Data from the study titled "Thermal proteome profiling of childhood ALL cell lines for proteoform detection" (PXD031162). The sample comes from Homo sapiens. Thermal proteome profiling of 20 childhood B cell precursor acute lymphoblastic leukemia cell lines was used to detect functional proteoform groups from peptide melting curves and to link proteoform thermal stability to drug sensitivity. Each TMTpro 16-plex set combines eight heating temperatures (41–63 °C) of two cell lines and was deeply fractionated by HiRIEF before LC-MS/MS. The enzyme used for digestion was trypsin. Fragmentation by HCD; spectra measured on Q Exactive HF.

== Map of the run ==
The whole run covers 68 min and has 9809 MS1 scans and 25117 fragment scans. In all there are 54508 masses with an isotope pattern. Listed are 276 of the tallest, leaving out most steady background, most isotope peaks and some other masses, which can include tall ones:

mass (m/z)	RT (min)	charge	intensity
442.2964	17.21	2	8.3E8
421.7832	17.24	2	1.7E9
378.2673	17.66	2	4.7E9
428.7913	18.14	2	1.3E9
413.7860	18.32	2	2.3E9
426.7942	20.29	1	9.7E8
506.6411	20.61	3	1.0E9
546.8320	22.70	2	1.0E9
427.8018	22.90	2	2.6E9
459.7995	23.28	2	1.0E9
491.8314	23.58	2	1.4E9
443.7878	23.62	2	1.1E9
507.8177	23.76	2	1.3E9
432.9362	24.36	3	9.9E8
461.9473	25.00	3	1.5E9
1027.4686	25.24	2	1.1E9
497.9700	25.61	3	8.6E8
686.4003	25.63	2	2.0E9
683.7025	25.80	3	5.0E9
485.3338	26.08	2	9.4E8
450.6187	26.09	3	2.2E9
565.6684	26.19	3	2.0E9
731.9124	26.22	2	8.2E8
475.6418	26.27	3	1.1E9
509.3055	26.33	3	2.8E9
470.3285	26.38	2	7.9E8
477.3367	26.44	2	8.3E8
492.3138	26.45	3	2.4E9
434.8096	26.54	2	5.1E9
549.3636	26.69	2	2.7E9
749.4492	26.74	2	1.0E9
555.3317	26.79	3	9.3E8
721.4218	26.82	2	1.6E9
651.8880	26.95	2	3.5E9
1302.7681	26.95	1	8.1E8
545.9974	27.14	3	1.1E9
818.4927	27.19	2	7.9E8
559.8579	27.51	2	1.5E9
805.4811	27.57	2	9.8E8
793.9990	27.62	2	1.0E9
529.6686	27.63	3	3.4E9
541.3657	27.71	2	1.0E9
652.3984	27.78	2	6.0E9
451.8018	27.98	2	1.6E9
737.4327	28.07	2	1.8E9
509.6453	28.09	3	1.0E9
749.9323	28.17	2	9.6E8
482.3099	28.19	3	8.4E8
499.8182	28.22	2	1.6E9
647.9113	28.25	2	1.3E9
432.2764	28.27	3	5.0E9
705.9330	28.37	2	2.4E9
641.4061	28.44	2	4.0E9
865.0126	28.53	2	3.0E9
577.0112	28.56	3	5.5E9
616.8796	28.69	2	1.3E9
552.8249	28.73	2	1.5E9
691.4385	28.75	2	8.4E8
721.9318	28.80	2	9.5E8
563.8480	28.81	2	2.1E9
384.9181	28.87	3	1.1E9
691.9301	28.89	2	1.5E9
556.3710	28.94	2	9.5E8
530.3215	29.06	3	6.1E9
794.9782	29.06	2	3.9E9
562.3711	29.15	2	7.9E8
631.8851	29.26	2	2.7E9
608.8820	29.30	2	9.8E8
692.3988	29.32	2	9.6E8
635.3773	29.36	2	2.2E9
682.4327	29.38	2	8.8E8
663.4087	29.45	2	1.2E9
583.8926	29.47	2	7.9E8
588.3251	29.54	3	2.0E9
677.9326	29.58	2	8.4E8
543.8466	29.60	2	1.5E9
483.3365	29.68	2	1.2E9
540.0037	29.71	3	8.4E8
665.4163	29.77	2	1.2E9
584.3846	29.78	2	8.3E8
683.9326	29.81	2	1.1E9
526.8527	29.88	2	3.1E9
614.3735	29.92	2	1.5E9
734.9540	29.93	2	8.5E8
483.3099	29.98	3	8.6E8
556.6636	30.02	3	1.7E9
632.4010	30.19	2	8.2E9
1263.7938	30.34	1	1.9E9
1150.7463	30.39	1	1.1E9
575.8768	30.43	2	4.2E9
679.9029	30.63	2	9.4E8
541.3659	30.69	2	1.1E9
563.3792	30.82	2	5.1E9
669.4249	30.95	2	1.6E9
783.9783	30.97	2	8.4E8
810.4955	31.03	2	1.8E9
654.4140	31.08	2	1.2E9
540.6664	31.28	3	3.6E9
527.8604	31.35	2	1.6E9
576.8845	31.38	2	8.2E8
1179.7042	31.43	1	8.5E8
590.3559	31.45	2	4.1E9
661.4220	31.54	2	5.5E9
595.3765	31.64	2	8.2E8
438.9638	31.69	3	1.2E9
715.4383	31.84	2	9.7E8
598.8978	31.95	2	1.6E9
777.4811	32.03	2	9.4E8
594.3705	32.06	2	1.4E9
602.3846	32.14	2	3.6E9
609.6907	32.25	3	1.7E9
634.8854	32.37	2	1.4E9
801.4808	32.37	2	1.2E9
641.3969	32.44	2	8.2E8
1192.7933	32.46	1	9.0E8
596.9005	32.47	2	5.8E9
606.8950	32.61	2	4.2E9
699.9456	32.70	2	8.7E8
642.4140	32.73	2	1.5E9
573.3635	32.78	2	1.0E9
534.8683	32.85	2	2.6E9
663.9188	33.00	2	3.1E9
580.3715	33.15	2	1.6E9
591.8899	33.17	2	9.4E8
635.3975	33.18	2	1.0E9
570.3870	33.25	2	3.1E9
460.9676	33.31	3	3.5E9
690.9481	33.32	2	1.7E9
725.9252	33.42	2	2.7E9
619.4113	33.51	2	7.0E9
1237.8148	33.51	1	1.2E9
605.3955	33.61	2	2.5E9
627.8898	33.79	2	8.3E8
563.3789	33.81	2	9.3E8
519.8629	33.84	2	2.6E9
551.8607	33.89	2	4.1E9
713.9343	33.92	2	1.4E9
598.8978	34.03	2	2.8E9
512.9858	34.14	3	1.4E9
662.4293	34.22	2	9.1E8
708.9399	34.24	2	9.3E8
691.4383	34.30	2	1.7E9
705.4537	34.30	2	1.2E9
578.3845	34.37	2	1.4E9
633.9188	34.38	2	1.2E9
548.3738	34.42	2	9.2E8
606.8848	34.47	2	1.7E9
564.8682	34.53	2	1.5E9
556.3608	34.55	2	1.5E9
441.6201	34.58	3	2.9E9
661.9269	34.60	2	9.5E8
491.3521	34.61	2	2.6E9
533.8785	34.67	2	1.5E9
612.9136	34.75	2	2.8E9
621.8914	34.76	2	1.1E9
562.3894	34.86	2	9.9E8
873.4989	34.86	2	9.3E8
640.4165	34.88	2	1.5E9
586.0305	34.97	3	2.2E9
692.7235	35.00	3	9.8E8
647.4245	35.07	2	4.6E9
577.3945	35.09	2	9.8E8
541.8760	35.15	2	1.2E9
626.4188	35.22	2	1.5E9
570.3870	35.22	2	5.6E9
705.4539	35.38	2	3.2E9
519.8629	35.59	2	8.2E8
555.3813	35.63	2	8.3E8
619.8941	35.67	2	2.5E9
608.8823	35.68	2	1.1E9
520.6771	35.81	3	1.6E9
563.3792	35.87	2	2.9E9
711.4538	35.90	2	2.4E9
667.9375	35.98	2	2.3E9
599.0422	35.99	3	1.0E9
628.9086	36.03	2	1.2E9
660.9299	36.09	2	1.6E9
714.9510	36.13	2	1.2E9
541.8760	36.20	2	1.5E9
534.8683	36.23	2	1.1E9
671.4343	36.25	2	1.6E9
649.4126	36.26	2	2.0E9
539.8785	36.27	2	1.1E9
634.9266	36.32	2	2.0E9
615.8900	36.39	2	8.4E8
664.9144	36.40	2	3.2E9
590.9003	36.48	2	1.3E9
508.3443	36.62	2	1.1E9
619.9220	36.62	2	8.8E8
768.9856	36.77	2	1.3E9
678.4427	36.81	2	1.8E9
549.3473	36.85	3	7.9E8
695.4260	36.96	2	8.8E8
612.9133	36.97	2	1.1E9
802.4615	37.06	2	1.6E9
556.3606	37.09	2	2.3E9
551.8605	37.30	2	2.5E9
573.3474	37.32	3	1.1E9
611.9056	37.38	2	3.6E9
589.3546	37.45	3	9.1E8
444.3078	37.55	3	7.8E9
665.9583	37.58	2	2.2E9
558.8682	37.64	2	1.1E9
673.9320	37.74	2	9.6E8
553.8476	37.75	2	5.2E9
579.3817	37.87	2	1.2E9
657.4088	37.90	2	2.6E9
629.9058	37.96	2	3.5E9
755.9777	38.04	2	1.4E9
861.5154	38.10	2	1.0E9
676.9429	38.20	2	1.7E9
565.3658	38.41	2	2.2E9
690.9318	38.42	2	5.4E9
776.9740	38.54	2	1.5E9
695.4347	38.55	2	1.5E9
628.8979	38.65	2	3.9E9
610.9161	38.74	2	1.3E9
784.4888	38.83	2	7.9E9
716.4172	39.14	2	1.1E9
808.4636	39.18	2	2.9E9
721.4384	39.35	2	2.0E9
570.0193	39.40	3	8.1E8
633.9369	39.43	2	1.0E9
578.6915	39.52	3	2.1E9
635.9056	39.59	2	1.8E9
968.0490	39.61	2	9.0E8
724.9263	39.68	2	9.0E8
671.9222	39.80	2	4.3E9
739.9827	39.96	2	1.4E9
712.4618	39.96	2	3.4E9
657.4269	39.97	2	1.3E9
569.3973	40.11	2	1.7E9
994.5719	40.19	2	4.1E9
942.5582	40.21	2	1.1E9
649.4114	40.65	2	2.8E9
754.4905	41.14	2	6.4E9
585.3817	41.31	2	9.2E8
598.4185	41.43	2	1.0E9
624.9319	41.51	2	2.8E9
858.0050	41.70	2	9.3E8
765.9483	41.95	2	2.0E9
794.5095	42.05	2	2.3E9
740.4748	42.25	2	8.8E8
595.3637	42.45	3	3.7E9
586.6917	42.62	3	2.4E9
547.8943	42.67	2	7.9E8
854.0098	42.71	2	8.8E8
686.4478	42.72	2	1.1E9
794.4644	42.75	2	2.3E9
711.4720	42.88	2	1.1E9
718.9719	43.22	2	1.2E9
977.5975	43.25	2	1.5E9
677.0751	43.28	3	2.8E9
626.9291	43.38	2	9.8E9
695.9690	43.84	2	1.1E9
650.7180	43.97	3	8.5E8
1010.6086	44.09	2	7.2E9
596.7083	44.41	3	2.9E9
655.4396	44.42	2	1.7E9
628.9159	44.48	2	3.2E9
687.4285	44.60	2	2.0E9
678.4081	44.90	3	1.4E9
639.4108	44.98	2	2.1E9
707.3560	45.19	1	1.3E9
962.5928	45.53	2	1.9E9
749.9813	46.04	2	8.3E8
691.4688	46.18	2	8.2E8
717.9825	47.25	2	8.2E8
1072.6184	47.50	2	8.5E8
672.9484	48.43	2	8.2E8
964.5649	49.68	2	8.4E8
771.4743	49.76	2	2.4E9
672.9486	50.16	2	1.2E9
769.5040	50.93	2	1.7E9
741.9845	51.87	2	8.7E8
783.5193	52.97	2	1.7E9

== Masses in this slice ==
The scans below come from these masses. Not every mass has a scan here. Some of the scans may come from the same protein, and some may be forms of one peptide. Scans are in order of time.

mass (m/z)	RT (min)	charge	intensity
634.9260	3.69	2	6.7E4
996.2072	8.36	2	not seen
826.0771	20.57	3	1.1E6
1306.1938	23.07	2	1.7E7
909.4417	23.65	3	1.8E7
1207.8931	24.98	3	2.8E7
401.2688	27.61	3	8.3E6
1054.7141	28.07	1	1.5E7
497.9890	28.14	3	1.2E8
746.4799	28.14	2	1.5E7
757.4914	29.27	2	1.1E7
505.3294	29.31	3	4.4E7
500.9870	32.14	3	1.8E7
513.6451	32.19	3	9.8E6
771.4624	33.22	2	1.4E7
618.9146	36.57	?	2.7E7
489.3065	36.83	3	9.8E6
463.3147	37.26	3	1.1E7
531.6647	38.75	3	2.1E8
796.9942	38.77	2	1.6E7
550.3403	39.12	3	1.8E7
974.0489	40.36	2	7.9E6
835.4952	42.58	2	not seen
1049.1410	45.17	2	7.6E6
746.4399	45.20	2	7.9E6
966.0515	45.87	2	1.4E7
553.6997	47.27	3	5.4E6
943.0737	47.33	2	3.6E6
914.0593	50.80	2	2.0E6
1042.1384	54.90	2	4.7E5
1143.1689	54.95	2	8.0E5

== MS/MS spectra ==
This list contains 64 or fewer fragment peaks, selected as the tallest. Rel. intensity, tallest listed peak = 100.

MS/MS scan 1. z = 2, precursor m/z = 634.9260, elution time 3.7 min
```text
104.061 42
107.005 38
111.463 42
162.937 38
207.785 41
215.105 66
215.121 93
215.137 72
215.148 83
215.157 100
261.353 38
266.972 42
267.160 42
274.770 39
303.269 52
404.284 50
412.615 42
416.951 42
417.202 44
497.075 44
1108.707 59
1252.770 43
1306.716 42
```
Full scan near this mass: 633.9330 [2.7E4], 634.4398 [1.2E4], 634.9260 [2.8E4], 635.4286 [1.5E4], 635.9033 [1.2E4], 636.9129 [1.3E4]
Likeliest peptide: unassigned

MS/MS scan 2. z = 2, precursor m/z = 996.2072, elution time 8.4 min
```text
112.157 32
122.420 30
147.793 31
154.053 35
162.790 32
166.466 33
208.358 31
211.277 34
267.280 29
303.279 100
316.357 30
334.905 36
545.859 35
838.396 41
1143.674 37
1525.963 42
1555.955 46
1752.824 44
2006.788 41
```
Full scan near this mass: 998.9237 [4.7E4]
Likeliest peptide: none found

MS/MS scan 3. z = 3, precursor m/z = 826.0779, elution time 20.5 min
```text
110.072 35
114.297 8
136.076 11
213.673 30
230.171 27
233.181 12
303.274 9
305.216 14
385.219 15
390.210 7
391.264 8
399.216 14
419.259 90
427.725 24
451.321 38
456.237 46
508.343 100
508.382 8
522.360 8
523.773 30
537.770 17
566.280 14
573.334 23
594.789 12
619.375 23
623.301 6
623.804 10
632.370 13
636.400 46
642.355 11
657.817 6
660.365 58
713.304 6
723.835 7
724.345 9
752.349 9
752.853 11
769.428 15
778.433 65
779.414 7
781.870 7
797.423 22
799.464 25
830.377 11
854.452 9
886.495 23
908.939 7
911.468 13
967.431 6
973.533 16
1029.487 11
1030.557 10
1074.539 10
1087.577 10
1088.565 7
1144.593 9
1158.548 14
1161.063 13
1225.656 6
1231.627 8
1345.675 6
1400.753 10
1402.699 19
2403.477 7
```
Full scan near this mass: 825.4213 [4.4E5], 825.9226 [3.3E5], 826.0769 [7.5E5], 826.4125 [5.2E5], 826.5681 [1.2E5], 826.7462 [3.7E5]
Likeliest peptide: (+304.21)-NPGSHGGYGGGSGGGSSYQGK(+304.21) (0.99)
Annotated peaks: 110.072 = H immonium, 136.076 = Y immonium, 305.216 = tag ion, 390.210 = b5-H2O²⁺, 391.264 = a1, 399.216 = b5²⁺, 419.259 = b1, 427.725 = b6²⁺, 451.321 = y1, 456.237 = b7²⁺, 508.343 = y2, 537.770 = b8²⁺, 566.280 = b9²⁺, 573.334 = b3, 594.789 = b10²⁺, 619.375 = y3-NH3, 623.301 = b11²⁺, 632.370 = a4, 636.400 = y3, 642.355 = b4-H2O, 657.817 = b12-H2O²⁺, 660.365 = b4, 723.835 = b14²⁺, 752.349 = b15²⁺, 752.853 = b15²⁺ iso1, 769.428 = a5, 779.414 = b5-H2O, 797.423 = b5, 799.464 = y4, 830.377 = b17-H2O²⁺, 854.452 = b6, 886.495 = y5, 908.939 = y17²⁺, 911.468 = b7, 973.533 = y6, 1029.487 = y20²⁺, 1030.557 = y7, 1074.539 = b8, 1087.577 = y8, 1144.593 = y9, 1231.627 = y10, 1345.675 = y12, 1402.699 = y13

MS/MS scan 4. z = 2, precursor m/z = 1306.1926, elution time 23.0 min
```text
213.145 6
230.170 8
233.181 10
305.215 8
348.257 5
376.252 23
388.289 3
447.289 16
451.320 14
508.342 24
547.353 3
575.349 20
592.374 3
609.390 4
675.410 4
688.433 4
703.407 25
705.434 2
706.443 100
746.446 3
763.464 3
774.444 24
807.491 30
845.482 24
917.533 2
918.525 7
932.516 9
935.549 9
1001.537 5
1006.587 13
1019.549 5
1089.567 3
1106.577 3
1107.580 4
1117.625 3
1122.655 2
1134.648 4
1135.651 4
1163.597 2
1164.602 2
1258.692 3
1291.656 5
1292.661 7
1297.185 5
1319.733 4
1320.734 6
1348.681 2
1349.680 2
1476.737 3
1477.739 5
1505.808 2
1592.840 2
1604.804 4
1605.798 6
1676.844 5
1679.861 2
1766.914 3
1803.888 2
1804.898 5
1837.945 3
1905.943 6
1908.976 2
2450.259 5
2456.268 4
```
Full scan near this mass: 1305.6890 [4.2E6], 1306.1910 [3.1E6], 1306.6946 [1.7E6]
Likeliest peptide: (+304.21)-AAQQAASSSGQ(+0.98)GQQAQTPTGK(+304.21) (0.50) or (+304.21)-AAQQAASSSGQGQ(+0.98)QAQTPTGK(+304.21) (0.20) or (+304.21)-AAQQAASSSGQGQQAQTPTGK(+304.21) picked at isotope +1 (0.15)
Annotated peaks (best match): 305.215 = tag ion, 348.257 = a1, 376.252 = b1, 447.289 = b2, 451.320 = y1, 508.342 = y2, 547.353 = a3, 575.349 = b3, 592.374 = y3-NH3, 609.390 = y3, 675.410 = a4, 688.433 = y4-H2O, 703.407 = b4, 706.443 = y4, 746.446 = a5, 774.444 = b5, 807.491 = y5, 845.482 = b6, 917.533 = y6-H2O, 918.525 = y6-NH3, 932.516 = b7, 935.549 = y6, 1001.537 = b8-H2O, 1006.587 = y7, 1019.549 = b8, 1089.567 = b9-NH3, 1106.577 = b9, 1107.580 = b9 iso1, 1117.625 = y8-NH3, 1134.648 = y8, 1135.651 = y8 iso1, 1163.597 = b10, 1164.602 = b10 iso1, 1292.661 = b11, 1297.185 = precursor-H2O²⁺, 1319.733 = y10, 1320.734 = y10 iso1, 1349.680 = b12, 1477.739 = b13, 1505.808 = y12, 1592.840 = y13, 1605.798 = b14, 1676.844 = b15, 1679.861 = y14, 1766.914 = y15, 1804.898 = b16, 1837.945 = y16, 1905.943 = b17, 1908.976 = y17

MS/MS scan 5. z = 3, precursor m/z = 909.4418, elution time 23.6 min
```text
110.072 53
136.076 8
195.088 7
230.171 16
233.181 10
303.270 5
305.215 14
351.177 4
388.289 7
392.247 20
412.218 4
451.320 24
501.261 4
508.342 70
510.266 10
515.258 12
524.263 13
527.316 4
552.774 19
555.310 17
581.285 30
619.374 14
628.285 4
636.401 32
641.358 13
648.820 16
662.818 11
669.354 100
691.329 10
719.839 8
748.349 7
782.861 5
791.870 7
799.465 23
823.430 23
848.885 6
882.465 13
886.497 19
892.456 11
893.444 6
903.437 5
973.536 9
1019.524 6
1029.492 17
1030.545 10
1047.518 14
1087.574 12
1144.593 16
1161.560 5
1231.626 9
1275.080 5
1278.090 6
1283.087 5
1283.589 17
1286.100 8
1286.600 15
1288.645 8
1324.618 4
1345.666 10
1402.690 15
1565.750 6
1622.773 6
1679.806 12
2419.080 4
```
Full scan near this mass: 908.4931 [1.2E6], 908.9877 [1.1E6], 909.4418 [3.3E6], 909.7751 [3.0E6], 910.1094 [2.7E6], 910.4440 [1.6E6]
Compared with scan 3, the neutral mass is about 250.09 Da heavier. The peaks in common include that scan's y6, y7, y8, y9, y10, y12, y13 and y20²⁺. Shifted by that mass, divided by the ion's charge: scan 3's b1 to 669.354 (b3 here), b3 to 823.430 (b5 here), b5 to 1047.518 (b7 here), b5²⁺ to 524.263 (b7²⁺ here), b6²⁺ to 552.774 (b8²⁺ here).
Likeliest peptide: (+304.21)-SYNPGSHGGYGGGSGGGSSYQGK(+304.21) (0.99)
Annotated peaks: 110.072 = H immonium, 136.076 = Y immonium, 195.088 = internal HG, 305.215 = tag ion, 392.247 = b1, 451.320 = y1, 508.342 = y2, 515.258 = b7-H2O²⁺, 524.263 = b7²⁺, 527.316 = a2, 552.774 = b8²⁺, 555.310 = b2, 581.285 = b9²⁺, 619.374 = y3-NH3, 636.401 = y3, 641.358 = a3, 662.818 = b10²⁺, 669.354 = b3, 691.329 = b11²⁺, 719.839 = b12²⁺, 748.349 = b13²⁺, 782.861 = b14-H2O²⁺, 791.870 = b14²⁺, 799.465 = y4, 823.430 = b5, 848.885 = b16²⁺, 886.497 = y5, 892.456 = b6-H2O, 903.437 = precursor-H2O³⁺, 973.536 = y6, 1019.524 = a7, 1029.492 = y20²⁺, 1030.545 = y7, 1047.518 = b7, 1087.574 = y8, 1144.593 = y9, 1161.560 = b9, 1231.626 = y10, 1288.645 = y11, 1324.618 = b10, 1345.666 = y12, 1402.690 = y13, 1565.750 = y14, 1622.773 = y15, 1679.806 = y16

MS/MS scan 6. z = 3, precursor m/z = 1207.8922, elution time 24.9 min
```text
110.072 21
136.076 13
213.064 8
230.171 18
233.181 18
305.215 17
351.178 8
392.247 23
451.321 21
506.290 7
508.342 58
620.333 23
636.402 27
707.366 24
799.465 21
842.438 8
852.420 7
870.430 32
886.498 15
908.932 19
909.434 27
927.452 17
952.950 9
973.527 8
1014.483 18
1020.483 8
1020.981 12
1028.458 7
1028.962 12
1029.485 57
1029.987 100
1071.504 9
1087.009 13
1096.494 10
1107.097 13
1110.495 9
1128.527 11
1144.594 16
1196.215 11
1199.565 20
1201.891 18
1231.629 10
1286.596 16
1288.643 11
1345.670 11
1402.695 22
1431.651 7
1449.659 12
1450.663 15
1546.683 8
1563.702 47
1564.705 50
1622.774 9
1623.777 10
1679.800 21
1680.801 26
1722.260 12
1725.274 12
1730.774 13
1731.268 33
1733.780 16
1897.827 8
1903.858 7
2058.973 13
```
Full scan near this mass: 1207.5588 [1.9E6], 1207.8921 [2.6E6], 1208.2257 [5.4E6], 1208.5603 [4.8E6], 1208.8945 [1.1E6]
Likeliest peptide: (+304.21)-SGGNSYGSGGASYNPGSHGGYGGGSGGGSSYQGK(+304.21) picked at isotope +1 (0.85)
Annotated peaks: 110.072 = H immonium, 136.076 = Y immonium, 305.215 = tag ion, 392.247 = b1, 451.321 = y1, 506.290 = b3, 508.342 = y2, 620.333 = b4, 636.402 = y3, 707.366 = b5, 799.465 = y4, 842.438 = a6, 852.420 = b6-H2O, 870.430 = b6, 886.498 = y5, 908.932 = y17²⁺, 909.434 = b7-H2O, 927.452 = b7, 973.527 = y6, 1014.483 = b8, 1020.483 = y20-H2O²⁺, 1020.981 = y20-NH3²⁺, 1028.458 = b20²⁺, 1028.962 = b20²⁺ iso1, 1029.485 = y20²⁺, 1029.987 = y20²⁺ iso1, 1071.504 = b9, 1128.527 = b10, 1144.594 = y9, 1199.565 = b11, 1201.891 = precursor-NH3³⁺, 1231.629 = y10, 1286.596 = b12, 1288.643 = y11, 1345.670 = y12, 1402.695 = y13, 1431.651 = b13-H2O, 1449.659 = b13, 1450.663 = b13 iso1, 1546.683 = b14-NH3, 1563.702 = b14, 1564.705 = b14 iso1, 1622.774 = y15, 1623.777 = y15 iso1, 1679.800 = y16, 1680.801 = y16 iso1

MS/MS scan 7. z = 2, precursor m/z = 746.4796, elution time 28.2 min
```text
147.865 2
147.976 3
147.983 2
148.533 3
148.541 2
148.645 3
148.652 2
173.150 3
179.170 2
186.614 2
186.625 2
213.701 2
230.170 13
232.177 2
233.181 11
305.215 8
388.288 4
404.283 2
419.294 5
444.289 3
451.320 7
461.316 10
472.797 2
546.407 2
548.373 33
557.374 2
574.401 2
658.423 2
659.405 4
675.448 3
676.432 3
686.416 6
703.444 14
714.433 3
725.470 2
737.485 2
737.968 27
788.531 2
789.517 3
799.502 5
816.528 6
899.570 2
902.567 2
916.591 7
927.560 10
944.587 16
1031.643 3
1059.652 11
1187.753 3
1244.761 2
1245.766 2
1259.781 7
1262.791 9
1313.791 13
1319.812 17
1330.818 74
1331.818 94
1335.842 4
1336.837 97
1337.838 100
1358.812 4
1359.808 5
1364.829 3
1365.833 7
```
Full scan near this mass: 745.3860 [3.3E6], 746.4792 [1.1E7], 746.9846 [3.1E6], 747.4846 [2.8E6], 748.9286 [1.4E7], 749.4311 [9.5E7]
Likeliest peptide: (+304.21)-RIEIQPK(+304.21) (0.99)
Annotated peaks: 305.215 = tag ion, 451.320 = y1, 461.316 = b1, 472.797 = b5²⁺, 546.407 = a2, 548.373 = y2, 557.374 = b2-NH3, 574.401 = b2, 658.423 = y3-H2O, 659.405 = y3-NH3, 675.448 = a3, 676.432 = y3, 686.416 = b3-NH3, 703.444 = b3, 737.968 = precursor-NH3²⁺, 788.531 = a4, 789.517 = y4, 799.502 = b4-NH3, 816.528 = b4, 916.591 = a5, 927.560 = b5-NH3, 944.587 = b5, 1031.643 = y6

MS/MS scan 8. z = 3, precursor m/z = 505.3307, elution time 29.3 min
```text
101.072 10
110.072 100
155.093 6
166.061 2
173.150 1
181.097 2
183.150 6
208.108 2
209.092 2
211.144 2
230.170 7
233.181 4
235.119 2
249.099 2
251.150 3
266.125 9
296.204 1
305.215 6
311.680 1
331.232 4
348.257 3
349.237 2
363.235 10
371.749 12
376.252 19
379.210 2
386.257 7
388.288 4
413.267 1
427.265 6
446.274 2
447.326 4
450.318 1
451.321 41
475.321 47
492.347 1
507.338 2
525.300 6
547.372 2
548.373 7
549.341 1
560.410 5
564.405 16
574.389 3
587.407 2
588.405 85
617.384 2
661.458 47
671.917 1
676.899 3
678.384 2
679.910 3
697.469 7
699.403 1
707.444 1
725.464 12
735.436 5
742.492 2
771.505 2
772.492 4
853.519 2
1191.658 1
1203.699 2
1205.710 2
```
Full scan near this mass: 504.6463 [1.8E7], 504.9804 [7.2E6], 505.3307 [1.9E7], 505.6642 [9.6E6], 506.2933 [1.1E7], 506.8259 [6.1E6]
Likeliest peptide: (+304.21)-AVLHQPLK(+304.21) (0.99)
Annotated peaks: 101.072 = Q immonium, 110.072 = H immonium, 183.150 = internal PL-CO, 211.144 = internal PL, 251.150 = internal LH, 266.125 = internal HQ, 305.215 = tag ion, 331.232 = y3²⁺, 348.257 = a1, 363.235 = b4²⁺, 376.252 = b1, 379.210 = internal LHQ, 427.265 = b5²⁺, 447.326 = a2, 451.321 = y1, 475.321 = b2, 547.372 = y2-NH3, 560.410 = a3, 564.405 = y2, 588.405 = b3, 661.458 = y3, 697.469 = a4, 725.464 = b4, 771.505 = y4-H2O, 772.492 = y4-NH3, 853.519 = b5

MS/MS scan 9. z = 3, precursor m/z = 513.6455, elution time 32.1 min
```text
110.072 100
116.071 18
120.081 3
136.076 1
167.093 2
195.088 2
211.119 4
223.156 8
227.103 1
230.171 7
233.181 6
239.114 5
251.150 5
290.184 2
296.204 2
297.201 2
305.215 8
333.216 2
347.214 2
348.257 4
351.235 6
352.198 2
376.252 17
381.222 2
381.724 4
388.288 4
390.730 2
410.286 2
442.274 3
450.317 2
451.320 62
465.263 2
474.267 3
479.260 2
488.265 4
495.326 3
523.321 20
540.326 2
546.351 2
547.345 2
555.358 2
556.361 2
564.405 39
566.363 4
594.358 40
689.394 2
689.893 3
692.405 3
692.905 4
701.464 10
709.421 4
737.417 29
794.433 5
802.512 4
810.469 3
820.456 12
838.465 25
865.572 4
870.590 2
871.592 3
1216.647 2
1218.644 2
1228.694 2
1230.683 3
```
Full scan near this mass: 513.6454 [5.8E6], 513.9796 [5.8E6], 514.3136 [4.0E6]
Likeliest peptide: (+304.21)-AFAE(+14.02)THIK(+304.21) (0.90)
Annotated peaks: 110.072 = H immonium, 120.081 = F immonium, 211.119 = internal TH-CO, 223.156 = internal HI-CO, 239.114 = internal TH, 251.150 = internal HI, 305.215 = tag ion, 348.257 = a1, 351.235 = y3²⁺, 352.198 = internal THI, 376.252 = b1, 451.320 = y1, 479.260 = b6-H2O²⁺, 488.265 = b6²⁺, 495.326 = a2, 523.321 = b2, 564.405 = y2, 566.363 = a3, 594.358 = b3, 701.464 = y3, 709.421 = a4, 737.417 = b4, 802.512 = y4, 810.469 = a5, 820.456 = b5-H2O, 838.465 = b5

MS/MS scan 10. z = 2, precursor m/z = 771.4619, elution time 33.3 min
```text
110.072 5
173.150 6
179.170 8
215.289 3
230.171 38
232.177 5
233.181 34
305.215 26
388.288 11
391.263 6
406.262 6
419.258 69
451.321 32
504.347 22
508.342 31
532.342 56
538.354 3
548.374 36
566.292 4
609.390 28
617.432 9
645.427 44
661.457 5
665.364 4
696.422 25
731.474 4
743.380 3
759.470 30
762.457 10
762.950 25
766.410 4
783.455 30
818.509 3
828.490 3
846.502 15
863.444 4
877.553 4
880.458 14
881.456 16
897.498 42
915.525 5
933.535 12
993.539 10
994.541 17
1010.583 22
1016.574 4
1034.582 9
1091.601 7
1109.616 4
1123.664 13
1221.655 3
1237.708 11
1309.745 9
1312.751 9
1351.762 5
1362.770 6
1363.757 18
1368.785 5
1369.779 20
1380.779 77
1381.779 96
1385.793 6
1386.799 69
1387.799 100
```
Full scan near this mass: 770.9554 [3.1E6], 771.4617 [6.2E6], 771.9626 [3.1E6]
Likeliest peptide: (+304.21)-NLLNSSTGK(+304.21) (0.99)
Annotated peaks: 305.215 = tag ion, 391.263 = a1, 419.258 = b1, 451.321 = y1, 504.347 = a2, 508.342 = y2, 532.342 = b2, 609.390 = y3, 617.432 = a3, 645.427 = b3, 696.422 = y4, 731.474 = a4, 759.470 = b4, 762.457 = precursor-H2O²⁺, 762.950 = precursor-NH3²⁺, 783.455 = y5, 818.509 = a5, 828.490 = b5-H2O, 846.502 = b5, 897.498 = y6, 915.525 = b6-H2O, 933.535 = b6, 1010.583 = y7, 1016.574 = b7-H2O, 1034.582 = b7, 1091.601 = b8, 1123.664 = y8

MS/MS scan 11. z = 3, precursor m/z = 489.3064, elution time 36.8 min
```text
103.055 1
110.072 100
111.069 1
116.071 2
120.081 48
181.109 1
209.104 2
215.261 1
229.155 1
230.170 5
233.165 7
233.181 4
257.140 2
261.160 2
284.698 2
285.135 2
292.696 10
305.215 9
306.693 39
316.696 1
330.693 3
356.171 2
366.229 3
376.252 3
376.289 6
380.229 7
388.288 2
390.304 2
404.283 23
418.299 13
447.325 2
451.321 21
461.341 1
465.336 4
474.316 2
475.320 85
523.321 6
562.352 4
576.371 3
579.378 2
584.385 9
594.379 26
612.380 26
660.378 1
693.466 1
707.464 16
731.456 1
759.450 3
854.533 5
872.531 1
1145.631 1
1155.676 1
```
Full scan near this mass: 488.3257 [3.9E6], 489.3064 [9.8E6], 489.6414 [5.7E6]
Likeliest peptide: (+304.21)-VAHFLE(+14.02)K(+304.21) (0.90)
Annotated peaks: 110.072 = H immonium, 120.081 = F immonium, 181.109 = internal AH-CO, 209.104 = internal AH, 233.165 = internal FL-CO, 257.140 = internal HF-CO, 261.160 = internal FL, 285.135 = internal HF, 305.215 = tag ion, 306.693 = b3²⁺, 356.171 = internal AHF, 376.289 = a1, 380.229 = b4²⁺, 404.283 = b1, 447.325 = a2, 451.321 = y1, 475.320 = b2, 576.371 = y2-H2O, 584.385 = a3, 594.379 = y2, 612.380 = b3, 707.464 = y3, 731.456 = a4, 759.450 = b4, 854.533 = y4, 872.531 = b5

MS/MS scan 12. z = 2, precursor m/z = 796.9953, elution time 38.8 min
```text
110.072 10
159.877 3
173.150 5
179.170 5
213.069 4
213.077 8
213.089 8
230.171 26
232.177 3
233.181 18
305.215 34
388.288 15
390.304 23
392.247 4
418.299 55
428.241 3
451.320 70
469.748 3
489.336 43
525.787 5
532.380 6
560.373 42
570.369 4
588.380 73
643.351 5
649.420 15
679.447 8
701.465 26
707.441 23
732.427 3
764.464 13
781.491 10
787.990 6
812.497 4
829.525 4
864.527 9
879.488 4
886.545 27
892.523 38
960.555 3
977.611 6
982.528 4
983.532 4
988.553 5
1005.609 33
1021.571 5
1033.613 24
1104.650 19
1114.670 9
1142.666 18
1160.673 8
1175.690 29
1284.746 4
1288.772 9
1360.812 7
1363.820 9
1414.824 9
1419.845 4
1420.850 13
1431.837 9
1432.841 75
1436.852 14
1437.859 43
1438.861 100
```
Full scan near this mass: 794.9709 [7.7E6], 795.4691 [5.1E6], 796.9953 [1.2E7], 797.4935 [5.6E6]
Likeliest peptide: (+304.21)-LAAFGQLHK(+304.21) (0.99)
Annotated peaks: 110.072 = H immonium, 305.215 = tag ion, 390.304 = a1, 418.299 = b1, 451.320 = y1, 489.336 = b2, 532.380 = a3, 560.373 = b3, 570.369 = y2-H2O, 588.380 = y2, 679.447 = a4, 701.465 = y3, 707.441 = b4, 764.464 = b5, 787.990 = precursor-H2O²⁺, 812.497 = y4-NH3, 829.525 = y4, 864.527 = a6, 886.545 = y5, 892.523 = b6, 977.611 = a7, 1005.609 = b7, 1033.613 = y6, 1104.650 = y7, 1114.670 = a8, 1142.666 = b8, 1175.690 = y8

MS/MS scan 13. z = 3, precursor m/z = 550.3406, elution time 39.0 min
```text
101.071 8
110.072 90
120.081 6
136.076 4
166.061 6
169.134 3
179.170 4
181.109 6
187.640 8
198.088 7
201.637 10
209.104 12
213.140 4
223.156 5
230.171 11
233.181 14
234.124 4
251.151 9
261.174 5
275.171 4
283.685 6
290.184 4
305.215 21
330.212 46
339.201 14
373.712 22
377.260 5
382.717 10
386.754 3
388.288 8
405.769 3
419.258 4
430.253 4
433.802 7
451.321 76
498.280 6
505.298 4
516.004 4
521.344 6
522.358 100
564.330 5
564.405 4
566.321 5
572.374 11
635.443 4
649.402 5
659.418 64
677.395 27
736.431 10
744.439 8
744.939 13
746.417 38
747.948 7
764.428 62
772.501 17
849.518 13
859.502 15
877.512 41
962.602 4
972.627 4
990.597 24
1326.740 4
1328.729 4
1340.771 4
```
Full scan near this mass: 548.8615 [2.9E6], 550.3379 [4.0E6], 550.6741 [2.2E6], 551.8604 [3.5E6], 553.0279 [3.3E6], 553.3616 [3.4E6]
Likeliest peptide: (+304.21)-PFQSIIHAK(+304.21) (0.99)
Annotated peaks: 101.071 = Q immonium, 110.072 = H immonium, 120.081 = F immonium, 181.109 = internal HA-CO, 209.104 = internal HA, 223.156 = internal IH-CO, 251.151 = internal IH, 305.215 = tag ion, 330.212 = y3²⁺, 386.754 = y4²⁺, 451.321 = y1, 521.344 = a2, 522.358 = y2, 564.330 = b7²⁺, 649.402 = a3, 659.418 = y3, 677.395 = b3, 736.431 = a4, 746.417 = b4-H2O, 764.428 = b4, 772.501 = y4, 849.518 = a5, 859.502 = b5-H2O, 877.512 = b5, 962.602 = a6, 972.627 = y6, 990.597 = b6

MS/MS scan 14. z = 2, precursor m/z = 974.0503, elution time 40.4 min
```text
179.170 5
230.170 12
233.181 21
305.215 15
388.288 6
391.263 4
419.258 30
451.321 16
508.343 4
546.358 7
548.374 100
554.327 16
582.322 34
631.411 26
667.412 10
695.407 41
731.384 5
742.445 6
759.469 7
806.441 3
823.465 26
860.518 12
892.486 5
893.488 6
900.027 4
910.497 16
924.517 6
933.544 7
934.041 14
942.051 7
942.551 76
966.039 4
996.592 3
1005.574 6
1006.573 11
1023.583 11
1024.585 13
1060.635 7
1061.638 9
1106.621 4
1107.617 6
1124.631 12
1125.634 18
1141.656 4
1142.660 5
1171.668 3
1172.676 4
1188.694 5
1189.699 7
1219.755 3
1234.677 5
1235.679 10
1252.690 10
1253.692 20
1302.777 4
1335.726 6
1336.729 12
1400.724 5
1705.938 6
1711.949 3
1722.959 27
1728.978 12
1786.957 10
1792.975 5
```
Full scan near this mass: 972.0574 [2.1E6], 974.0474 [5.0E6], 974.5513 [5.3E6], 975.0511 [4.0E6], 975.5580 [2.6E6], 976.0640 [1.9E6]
Likeliest peptide: (+304.21)-NYIQSLTQM(+15.99)PK(+304.21) (0.99)
Annotated peaks: 305.215 = tag ion, 391.263 = a1, 419.258 = b1, 451.321 = y1, 548.374 = y2, 554.327 = a2, 582.322 = b2, 631.411 = y3-CH4SO, 667.412 = a3, 695.407 = b3, 759.469 = y4-CH4SO, 806.441 = b4-NH3, 823.465 = b4, 860.518 = y5-CH4SO, 892.486 = b5-H2O, 893.488 = b5-H2O iso1, 910.497 = b5, 924.517 = y5, 942.051 = precursor-CH4SO²⁺, 1005.574 = b6-H2O, 1023.583 = b6, 1024.585 = b6 iso1, 1060.635 = y7-CH4SO, 1061.638 = y7-CH4SO iso1, 1106.621 = b7-H2O, 1124.631 = b7, 1188.694 = y8-CH4SO, 1189.699 = y8-CH4SO iso1, 1234.677 = b8-H2O, 1252.690 = b8, 1335.726 = b9-CH4SO

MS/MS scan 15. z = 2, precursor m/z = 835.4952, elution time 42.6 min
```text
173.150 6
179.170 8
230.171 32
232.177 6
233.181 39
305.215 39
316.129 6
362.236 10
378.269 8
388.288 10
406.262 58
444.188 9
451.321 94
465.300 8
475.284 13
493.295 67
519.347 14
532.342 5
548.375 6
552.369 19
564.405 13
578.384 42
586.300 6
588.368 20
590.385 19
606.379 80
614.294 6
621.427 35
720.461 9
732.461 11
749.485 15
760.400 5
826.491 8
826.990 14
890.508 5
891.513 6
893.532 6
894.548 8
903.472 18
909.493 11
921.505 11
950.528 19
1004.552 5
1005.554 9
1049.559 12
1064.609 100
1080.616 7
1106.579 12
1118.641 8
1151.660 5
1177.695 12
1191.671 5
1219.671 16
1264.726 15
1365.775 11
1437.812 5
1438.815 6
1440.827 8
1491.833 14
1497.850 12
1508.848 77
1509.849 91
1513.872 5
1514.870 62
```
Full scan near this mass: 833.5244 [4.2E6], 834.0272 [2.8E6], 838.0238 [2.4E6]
Likeliest peptide: (+304.21)-TSLPW(+31.99)QGLK(+304.21) (0.90)
Annotated peaks: 305.215 = tag ion, 316.129 = internal PW(+31.99), 378.269 = a1, 406.262 = b1, 444.188 = internal PW(+31.99)Q, 451.321 = y1, 465.300 = a2, 475.284 = b2-H2O, 493.295 = b2, 564.405 = y2, 578.384 = a3, 588.368 = b3-H2O, 606.379 = b3, 614.294 = internal PW(+31.99)QGL, 621.427 = y3, 732.461 = y4-NH3, 749.485 = y4, 826.491 = precursor-H2O²⁺, 826.990 = precursor-H2O²⁺ iso1, 921.505 = b5, 950.528 = y5-NH3, 1049.559 = b6, 1064.609 = y6, 1106.579 = b7, 1177.695 = y7, 1191.671 = a8, 1219.671 = b8, 1264.726 = y8

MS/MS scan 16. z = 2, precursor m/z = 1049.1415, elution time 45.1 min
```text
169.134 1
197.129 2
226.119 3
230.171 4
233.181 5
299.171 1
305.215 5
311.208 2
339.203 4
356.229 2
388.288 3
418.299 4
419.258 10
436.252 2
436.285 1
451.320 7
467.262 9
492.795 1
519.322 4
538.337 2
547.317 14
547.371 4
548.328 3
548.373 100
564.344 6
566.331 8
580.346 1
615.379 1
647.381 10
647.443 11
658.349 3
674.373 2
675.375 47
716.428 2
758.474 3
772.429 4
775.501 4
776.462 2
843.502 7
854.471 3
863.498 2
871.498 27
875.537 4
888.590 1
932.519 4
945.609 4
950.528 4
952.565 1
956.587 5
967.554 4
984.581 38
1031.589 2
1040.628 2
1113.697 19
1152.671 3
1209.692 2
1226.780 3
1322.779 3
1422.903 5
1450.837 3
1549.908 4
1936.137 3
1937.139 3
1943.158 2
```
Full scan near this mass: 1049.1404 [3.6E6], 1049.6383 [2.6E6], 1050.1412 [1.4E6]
Likeliest peptide: (+304.21)-NQQPVLPAGLQVPK(+304.21) (0.99)
Annotated peaks: 169.134 = internal PV-CO, 197.129 = internal PV, 226.119 = internal QP, 299.171 = internal GLQ, 305.215 = tag ion, 339.203 = internal LPAG, 419.258 = b1, 451.320 = y1, 467.262 = internal PAGLQ, 519.322 = a2, 547.317 = b2, 548.373 = y2, 566.331 = internal PAGLQV, 647.381 = a3, 647.443 = y3, 658.349 = b3-NH3, 675.375 = b3, 758.474 = y4-NH3, 772.429 = b4, 775.501 = y4, 843.502 = a5, 854.471 = b5-NH3, 871.498 = b5, 888.590 = y5, 945.609 = y6, 956.587 = a6, 967.554 = b6-NH3, 984.581 = b6, 1040.628 = precursor-NH3²⁺, 1113.697 = y8, 1152.671 = b8, 1209.692 = b9, 1226.780 = y9, 1322.779 = b10, 1422.903 = y11, 1450.837 = b11, 1549.908 = b12

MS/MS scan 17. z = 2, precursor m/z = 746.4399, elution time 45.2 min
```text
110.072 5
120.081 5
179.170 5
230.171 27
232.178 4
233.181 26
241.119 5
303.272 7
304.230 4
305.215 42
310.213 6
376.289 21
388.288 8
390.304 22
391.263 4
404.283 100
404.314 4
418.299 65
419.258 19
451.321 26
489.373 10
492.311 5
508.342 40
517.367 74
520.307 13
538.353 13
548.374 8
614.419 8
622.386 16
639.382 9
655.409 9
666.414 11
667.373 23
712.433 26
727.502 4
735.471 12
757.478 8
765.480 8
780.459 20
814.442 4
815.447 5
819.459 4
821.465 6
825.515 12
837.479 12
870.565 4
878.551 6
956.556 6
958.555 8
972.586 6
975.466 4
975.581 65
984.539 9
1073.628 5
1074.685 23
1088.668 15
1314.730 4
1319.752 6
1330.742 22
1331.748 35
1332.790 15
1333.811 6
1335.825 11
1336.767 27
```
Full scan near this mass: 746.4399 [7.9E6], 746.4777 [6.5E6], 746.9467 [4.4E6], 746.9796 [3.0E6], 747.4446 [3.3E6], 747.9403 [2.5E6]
Likeliest peptide: (+304.21)-NTFLGFGK(+304.21) (0.90)
Annotated peaks: 120.081 = F immonium, 305.215 = tag ion, 391.263 = a1, 419.258 = b1, 451.321 = y1, 492.311 = a2, 508.342 = y2, 520.307 = b2, 639.382 = a3, 655.409 = y3, 667.373 = b3, 712.433 = y4, 780.459 = b4, 825.515 = y5, 837.479 = b5, 956.556 = a6, 972.586 = y6, 984.539 = b6, 1073.628 = y7

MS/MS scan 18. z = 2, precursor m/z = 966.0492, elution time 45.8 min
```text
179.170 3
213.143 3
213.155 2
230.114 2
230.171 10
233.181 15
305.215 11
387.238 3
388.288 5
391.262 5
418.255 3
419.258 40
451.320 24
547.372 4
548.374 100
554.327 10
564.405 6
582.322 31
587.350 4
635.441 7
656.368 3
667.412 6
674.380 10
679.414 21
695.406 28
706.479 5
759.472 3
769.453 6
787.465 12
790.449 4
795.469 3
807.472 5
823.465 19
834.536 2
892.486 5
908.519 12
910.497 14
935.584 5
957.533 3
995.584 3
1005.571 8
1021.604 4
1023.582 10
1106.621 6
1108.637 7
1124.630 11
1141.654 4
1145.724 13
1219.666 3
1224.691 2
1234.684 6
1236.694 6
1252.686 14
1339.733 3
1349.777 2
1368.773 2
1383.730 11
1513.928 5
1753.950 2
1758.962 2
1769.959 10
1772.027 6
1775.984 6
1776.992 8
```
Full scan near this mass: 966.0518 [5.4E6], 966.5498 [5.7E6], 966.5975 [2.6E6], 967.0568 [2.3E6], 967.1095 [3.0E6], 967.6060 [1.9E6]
Against scan 14, this peptide measures about 16.00 Da lighter. Recurring here: that scan's b3, b4, b5, b6, b7, b8, y1 and y2. Moved by the same mass: scan 14's y5 to 908.519.
Likeliest peptide: (+304.21)-NYIQSLTQMPK(+304.21) (0.99)
Annotated peaks: 230.114 = internal TQ, 305.215 = tag ion, 391.262 = a1, 419.258 = b1, 451.320 = y1, 548.374 = y2, 554.327 = a2, 582.322 = b2, 667.412 = a3, 679.414 = y3, 695.406 = b3, 790.449 = y4-NH3, 795.469 = a4, 807.472 = y4, 823.465 = b4, 892.486 = b5-H2O, 908.519 = y5, 910.497 = b5, 957.533 = precursor-NH3²⁺, 995.584 = a6, 1005.571 = b6-H2O, 1021.604 = y6, 1023.582 = b6, 1106.621 = b7-H2O, 1108.637 = y7, 1124.630 = b7, 1219.666 = y8-NH3, 1224.691 = a8, 1234.684 = b8-H2O, 1236.694 = y8, 1252.686 = b8, 1349.777 = y9, 1383.730 = b9
Likely interfering peptide: (+304.21)-NPASLPLTQAALK(+304.21), charge 2, m/z 966.60; its peaks: 564.405 = y2, 587.350 = b3, 635.441 = y3, 674.380 = b4, 706.479 = y4, 787.465 = b5, 834.536 = y5, 935.584 = y6, 1145.724 = y8, 1513.928 = y12

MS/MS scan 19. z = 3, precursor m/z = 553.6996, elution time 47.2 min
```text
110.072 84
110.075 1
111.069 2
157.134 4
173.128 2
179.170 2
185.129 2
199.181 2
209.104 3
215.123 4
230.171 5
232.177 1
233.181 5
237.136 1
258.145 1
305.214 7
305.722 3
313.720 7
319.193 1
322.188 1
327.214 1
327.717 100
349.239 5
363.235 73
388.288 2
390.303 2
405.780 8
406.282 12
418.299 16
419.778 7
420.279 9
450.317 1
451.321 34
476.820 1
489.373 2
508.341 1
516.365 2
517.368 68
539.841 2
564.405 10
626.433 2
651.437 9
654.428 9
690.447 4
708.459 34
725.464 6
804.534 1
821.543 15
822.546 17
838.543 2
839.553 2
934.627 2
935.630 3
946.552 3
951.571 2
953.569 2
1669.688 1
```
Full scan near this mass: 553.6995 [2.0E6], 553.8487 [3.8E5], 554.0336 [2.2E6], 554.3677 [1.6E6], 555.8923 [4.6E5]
Likeliest peptide: (+304.21)-LVHAIIGSLK(+304.21) (0.99)
Annotated peaks: 110.072 = H immonium, 157.134 = internal AI-CO, 185.129 = internal AI, 209.104 = internal HA, 237.136 = internal VH, 258.145 = internal IGS, 305.214 = tag ion, 322.188 = internal HAI, 327.717 = b3²⁺, 363.235 = b4²⁺, 390.303 = a1, 418.299 = b1, 419.778 = b5²⁺, 451.321 = y1, 489.373 = a2, 517.368 = b2, 564.405 = y2, 626.433 = a3, 651.437 = y3, 654.428 = b3, 690.447 = y4-H2O, 708.459 = y4, 725.464 = b4, 821.543 = y5, 838.543 = b5, 934.627 = y6

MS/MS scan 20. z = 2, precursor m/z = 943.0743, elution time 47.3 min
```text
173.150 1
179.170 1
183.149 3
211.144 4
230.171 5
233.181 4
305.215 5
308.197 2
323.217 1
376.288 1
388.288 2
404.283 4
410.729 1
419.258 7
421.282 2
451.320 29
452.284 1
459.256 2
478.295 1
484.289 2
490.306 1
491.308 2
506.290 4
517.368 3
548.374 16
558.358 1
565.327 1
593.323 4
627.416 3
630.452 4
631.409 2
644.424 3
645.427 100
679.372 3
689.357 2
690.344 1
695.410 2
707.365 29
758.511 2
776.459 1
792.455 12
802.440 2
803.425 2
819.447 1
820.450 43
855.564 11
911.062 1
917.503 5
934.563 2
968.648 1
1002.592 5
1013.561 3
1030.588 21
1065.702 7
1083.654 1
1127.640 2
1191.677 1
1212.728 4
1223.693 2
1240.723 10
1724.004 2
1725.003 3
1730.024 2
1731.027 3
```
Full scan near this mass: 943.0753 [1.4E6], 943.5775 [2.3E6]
Likeliest peptide: (+304.21)-NSSNLPLPLPPK(+304.21) (0.99)
Annotated peaks: 183.149 = internal LP-CO, 211.144 = internal LP, 305.215 = tag ion, 308.197 = internal PLP, 419.258 = b1, 421.282 = internal LPLP, 451.320 = y1, 478.295 = a2, 506.290 = b2, 548.374 = y2, 565.327 = a3, 593.323 = b3, 627.416 = y3-H2O, 645.427 = y3, 679.372 = a4, 689.357 = b4-H2O, 690.344 = b4-NH3, 707.365 = b4, 758.511 = y4, 792.455 = a5, 802.440 = b5-H2O, 803.425 = b5-NH3, 820.450 = b5, 855.564 = y5, 917.503 = b6, 934.563 = precursor-NH3²⁺, 968.648 = y6, 1002.592 = a7, 1013.561 = b7-NH3, 1030.588 = b7, 1065.702 = y7, 1127.640 = b8, 1212.728 = a9, 1223.693 = b9-NH3, 1240.723 = b9

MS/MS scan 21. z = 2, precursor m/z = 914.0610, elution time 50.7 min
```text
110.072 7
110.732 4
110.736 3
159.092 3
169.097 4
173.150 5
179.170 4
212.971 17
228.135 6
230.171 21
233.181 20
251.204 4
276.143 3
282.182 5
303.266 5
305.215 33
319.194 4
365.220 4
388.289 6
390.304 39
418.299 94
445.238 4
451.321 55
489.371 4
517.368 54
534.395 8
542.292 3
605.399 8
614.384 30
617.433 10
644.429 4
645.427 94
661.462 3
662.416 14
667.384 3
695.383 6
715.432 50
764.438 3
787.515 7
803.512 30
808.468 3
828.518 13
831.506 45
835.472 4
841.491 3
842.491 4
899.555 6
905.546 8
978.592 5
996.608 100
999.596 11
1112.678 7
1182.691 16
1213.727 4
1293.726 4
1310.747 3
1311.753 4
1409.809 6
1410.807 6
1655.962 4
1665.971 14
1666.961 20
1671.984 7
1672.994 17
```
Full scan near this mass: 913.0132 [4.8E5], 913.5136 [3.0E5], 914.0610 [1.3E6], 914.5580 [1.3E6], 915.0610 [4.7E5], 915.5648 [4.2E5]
Likeliest peptide: (+304.21)-IVQWPAITYK(+304.21) (0.99)
Annotated peaks: 159.092 = W immonium, 169.097 = internal PA, 228.135 = internal VQ, 282.182 = internal PAI, 305.215 = tag ion, 390.304 = a1, 418.299 = b1, 451.321 = y1, 489.371 = a2, 517.368 = b2, 614.384 = y2, 617.433 = a3, 645.427 = b3, 715.432 = y3, 803.512 = a4, 828.518 = y4, 831.506 = b4, 899.555 = y5, 905.546 = precursor-NH3²⁺, 978.592 = y6-H2O, 996.608 = y6, 999.596 = b6, 1112.678 = b7, 1182.691 = y7, 1213.727 = b8, 1293.726 = y8-NH3, 1310.747 = y8, 1311.753 = y8 iso1, 1409.809 = y9, 1410.807 = y9 iso1

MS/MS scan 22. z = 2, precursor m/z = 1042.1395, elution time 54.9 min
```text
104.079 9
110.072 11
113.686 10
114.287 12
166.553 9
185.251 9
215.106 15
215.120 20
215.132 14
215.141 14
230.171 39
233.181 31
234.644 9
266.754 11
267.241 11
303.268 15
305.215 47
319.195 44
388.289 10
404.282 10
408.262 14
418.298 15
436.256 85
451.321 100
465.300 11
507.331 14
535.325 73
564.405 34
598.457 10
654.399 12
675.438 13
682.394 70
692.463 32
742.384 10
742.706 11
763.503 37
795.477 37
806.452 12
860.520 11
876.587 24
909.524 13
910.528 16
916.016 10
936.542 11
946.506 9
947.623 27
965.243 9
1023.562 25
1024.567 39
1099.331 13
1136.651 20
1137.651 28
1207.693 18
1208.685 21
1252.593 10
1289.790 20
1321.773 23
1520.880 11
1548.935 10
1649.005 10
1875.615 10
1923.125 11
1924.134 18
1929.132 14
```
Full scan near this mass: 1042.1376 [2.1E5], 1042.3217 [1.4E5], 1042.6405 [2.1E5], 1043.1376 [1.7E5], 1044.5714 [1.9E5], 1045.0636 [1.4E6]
Likeliest peptide: (+304.21)-MVFINNIALAQIK(+304.21) (0.99)
Annotated peaks: 305.215 = tag ion, 408.262 = a1, 436.256 = b1, 451.321 = y1, 507.331 = a2, 535.325 = b2, 564.405 = y2, 654.399 = a3, 675.438 = y3-NH3, 682.394 = b3, 692.463 = y3, 763.503 = y4, 795.477 = b4, 876.587 = y5, 909.524 = b5, 947.623 = y6, 1023.562 = b6, 1136.651 = b7, 1137.651 = b7 iso1, 1207.693 = b8, 1548.935 = y11

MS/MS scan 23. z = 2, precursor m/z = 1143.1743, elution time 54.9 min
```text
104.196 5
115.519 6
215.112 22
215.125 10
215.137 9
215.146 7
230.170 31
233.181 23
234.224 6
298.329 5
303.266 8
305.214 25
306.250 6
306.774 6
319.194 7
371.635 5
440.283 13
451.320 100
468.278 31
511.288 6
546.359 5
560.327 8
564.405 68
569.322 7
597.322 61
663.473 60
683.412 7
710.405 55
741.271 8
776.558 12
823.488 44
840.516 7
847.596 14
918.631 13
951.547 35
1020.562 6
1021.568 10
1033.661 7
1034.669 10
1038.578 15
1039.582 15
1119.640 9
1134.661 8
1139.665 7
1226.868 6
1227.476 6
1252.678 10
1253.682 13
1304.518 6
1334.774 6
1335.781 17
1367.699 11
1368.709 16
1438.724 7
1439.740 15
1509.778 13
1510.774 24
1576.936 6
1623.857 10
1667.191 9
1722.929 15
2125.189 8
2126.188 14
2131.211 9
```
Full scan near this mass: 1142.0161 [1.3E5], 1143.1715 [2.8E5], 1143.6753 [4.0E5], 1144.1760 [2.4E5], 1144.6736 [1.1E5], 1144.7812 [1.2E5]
Likeliest peptide: (+304.21)-YEILQSVDDAAIVIK(+304.21) (0.99)
Annotated peaks: 305.214 = tag ion, 440.283 = a1, 451.320 = y1, 468.278 = b1, 564.405 = y2, 569.322 = a2, 597.322 = b2, 663.473 = y3, 710.405 = b3, 776.558 = y4, 823.488 = b4, 847.596 = y5, 918.631 = y6, 951.547 = b5, 1020.562 = b6-H2O, 1033.661 = y7, 1038.578 = b6, 1039.582 = b6 iso1, 1119.640 = b7-H2O, 1134.661 = precursor-NH3²⁺, 1252.678 = b8, 1253.682 = b8 iso1, 1334.774 = y10, 1367.699 = b9, 1368.709 = b9 iso1, 1509.778 = b11

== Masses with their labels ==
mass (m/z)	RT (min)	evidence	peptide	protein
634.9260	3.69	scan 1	unknown	-
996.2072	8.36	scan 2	unknown	-
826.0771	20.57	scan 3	(+304.21)-NPGSHGGYGGGSGGGSSYQGK(+304.21)	ILF3
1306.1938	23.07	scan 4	(+304.21)-AAQQAASSSGQ(+0.98)GQQAQTPTGK(+304.21) (modification uncertain)	CSNK1A1
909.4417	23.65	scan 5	(+304.21)-SYNPGSHGGYGGGSGGGSSYQGK(+304.21)	ILF3
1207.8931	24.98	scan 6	(+304.21)-SGGNSYGSGGASYNPGSHGGYGGGSGGGSSYQGK(+304.21) picked at isotope +1	ILF3
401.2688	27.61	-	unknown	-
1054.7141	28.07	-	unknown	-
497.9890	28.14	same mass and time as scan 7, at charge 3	(+304.21)-RIEIQPK(+304.21)	COPB2
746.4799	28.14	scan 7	(+304.21)-RIEIQPK(+304.21)	COPB2
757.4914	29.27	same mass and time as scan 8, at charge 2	(+304.21)-AVLHQPLK(+304.21)	SEC24D
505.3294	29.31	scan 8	(+304.21)-AVLHQPLK(+304.21)	SEC24D
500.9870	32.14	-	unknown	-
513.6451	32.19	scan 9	(+304.21)-AFAE(+14.02)THIK(+304.21)	LRPPRC
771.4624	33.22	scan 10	(+304.21)-NLLNSSTGK(+304.21)	KDM3A
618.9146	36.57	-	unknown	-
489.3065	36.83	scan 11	(+304.21)-VAHFLE(+14.02)K(+304.21)	COPB2
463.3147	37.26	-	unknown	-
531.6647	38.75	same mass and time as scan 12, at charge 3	(+304.21)-LAAFGQLHK(+304.21)	ILF3
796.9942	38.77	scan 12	(+304.21)-LAAFGQLHK(+304.21)	ILF3
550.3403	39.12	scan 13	(+304.21)-PFQSIIHAK(+304.21)	MAPK14
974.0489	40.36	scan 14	(+304.21)-NYIQSLTQM(+15.99)PK(+304.21)	MAPK14
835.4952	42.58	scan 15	(+304.21)-TSLPW(+31.99)QGLK(+304.21)	CSNK1A1
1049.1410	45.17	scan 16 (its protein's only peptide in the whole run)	(+304.21)-NQQPVLPAGLQVPK(+304.21)	EXOSC10 (rests on one peptide)
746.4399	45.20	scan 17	(+304.21)-NTFLGFGK(+304.21)	USP5
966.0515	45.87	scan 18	(+304.21)-NYIQSLTQMPK(+304.21)	MAPK14
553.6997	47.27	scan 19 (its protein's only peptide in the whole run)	(+304.21)-LVHAIIGSLK(+304.21)	MED23 (rests on one peptide)
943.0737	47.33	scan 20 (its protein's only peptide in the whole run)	(+304.21)-NSSNLPLPLPPK(+304.21)	PIK3CB (rests on one peptide)
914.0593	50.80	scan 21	(+304.21)-IVQWPAITYK(+304.21)	KDM3A
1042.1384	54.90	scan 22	(+304.21)-MVFINNIALAQIK(+304.21)	LRPPRC
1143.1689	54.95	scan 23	(+304.21)-YEILQSVDDAAIVIK(+304.21)	ILF3

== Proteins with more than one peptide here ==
- Scans 3, 5, 6, 12 and 23: 5 peptides of Interleukin enhancer-binding factor 3 (ILF3, Q12906). These scans cover residues 144-158, 324-332 and 816-849 of its 894 residues.
- Scans 4 and 15: 2 peptides of Casein kinase I isoform alpha (CSNK1A1, P48729). These scans cover residues 217-225 and 305-325 of its 337 residues.
- Scans 7 and 11: 2 peptides of Coatomer subunit beta' (COPB2, P35606). These scans cover residues 460-466 and 621-627 of its 906 residues.
- Scans 9 and 22: 2 peptides of Leucine-rich PPR motif-containing protein, mitochondrial (LRPPRC, P42704). These scans cover residues 1091-1098 and 1177-1189 of its 1394 residues.
- Scans 10 and 21: 2 peptides of Lysine-specific demethylase 3A (KDM3A, Q9Y4C1). These scans cover residues 108-117 and 887-895 of its 1321 residues.
- Scans 13, 14 and 18: 2 peptides of Mitogen-activated protein kinase 14 (MAPK14, Q16539). These scans cover residues 58-66 and 257-267 of its 360 residues.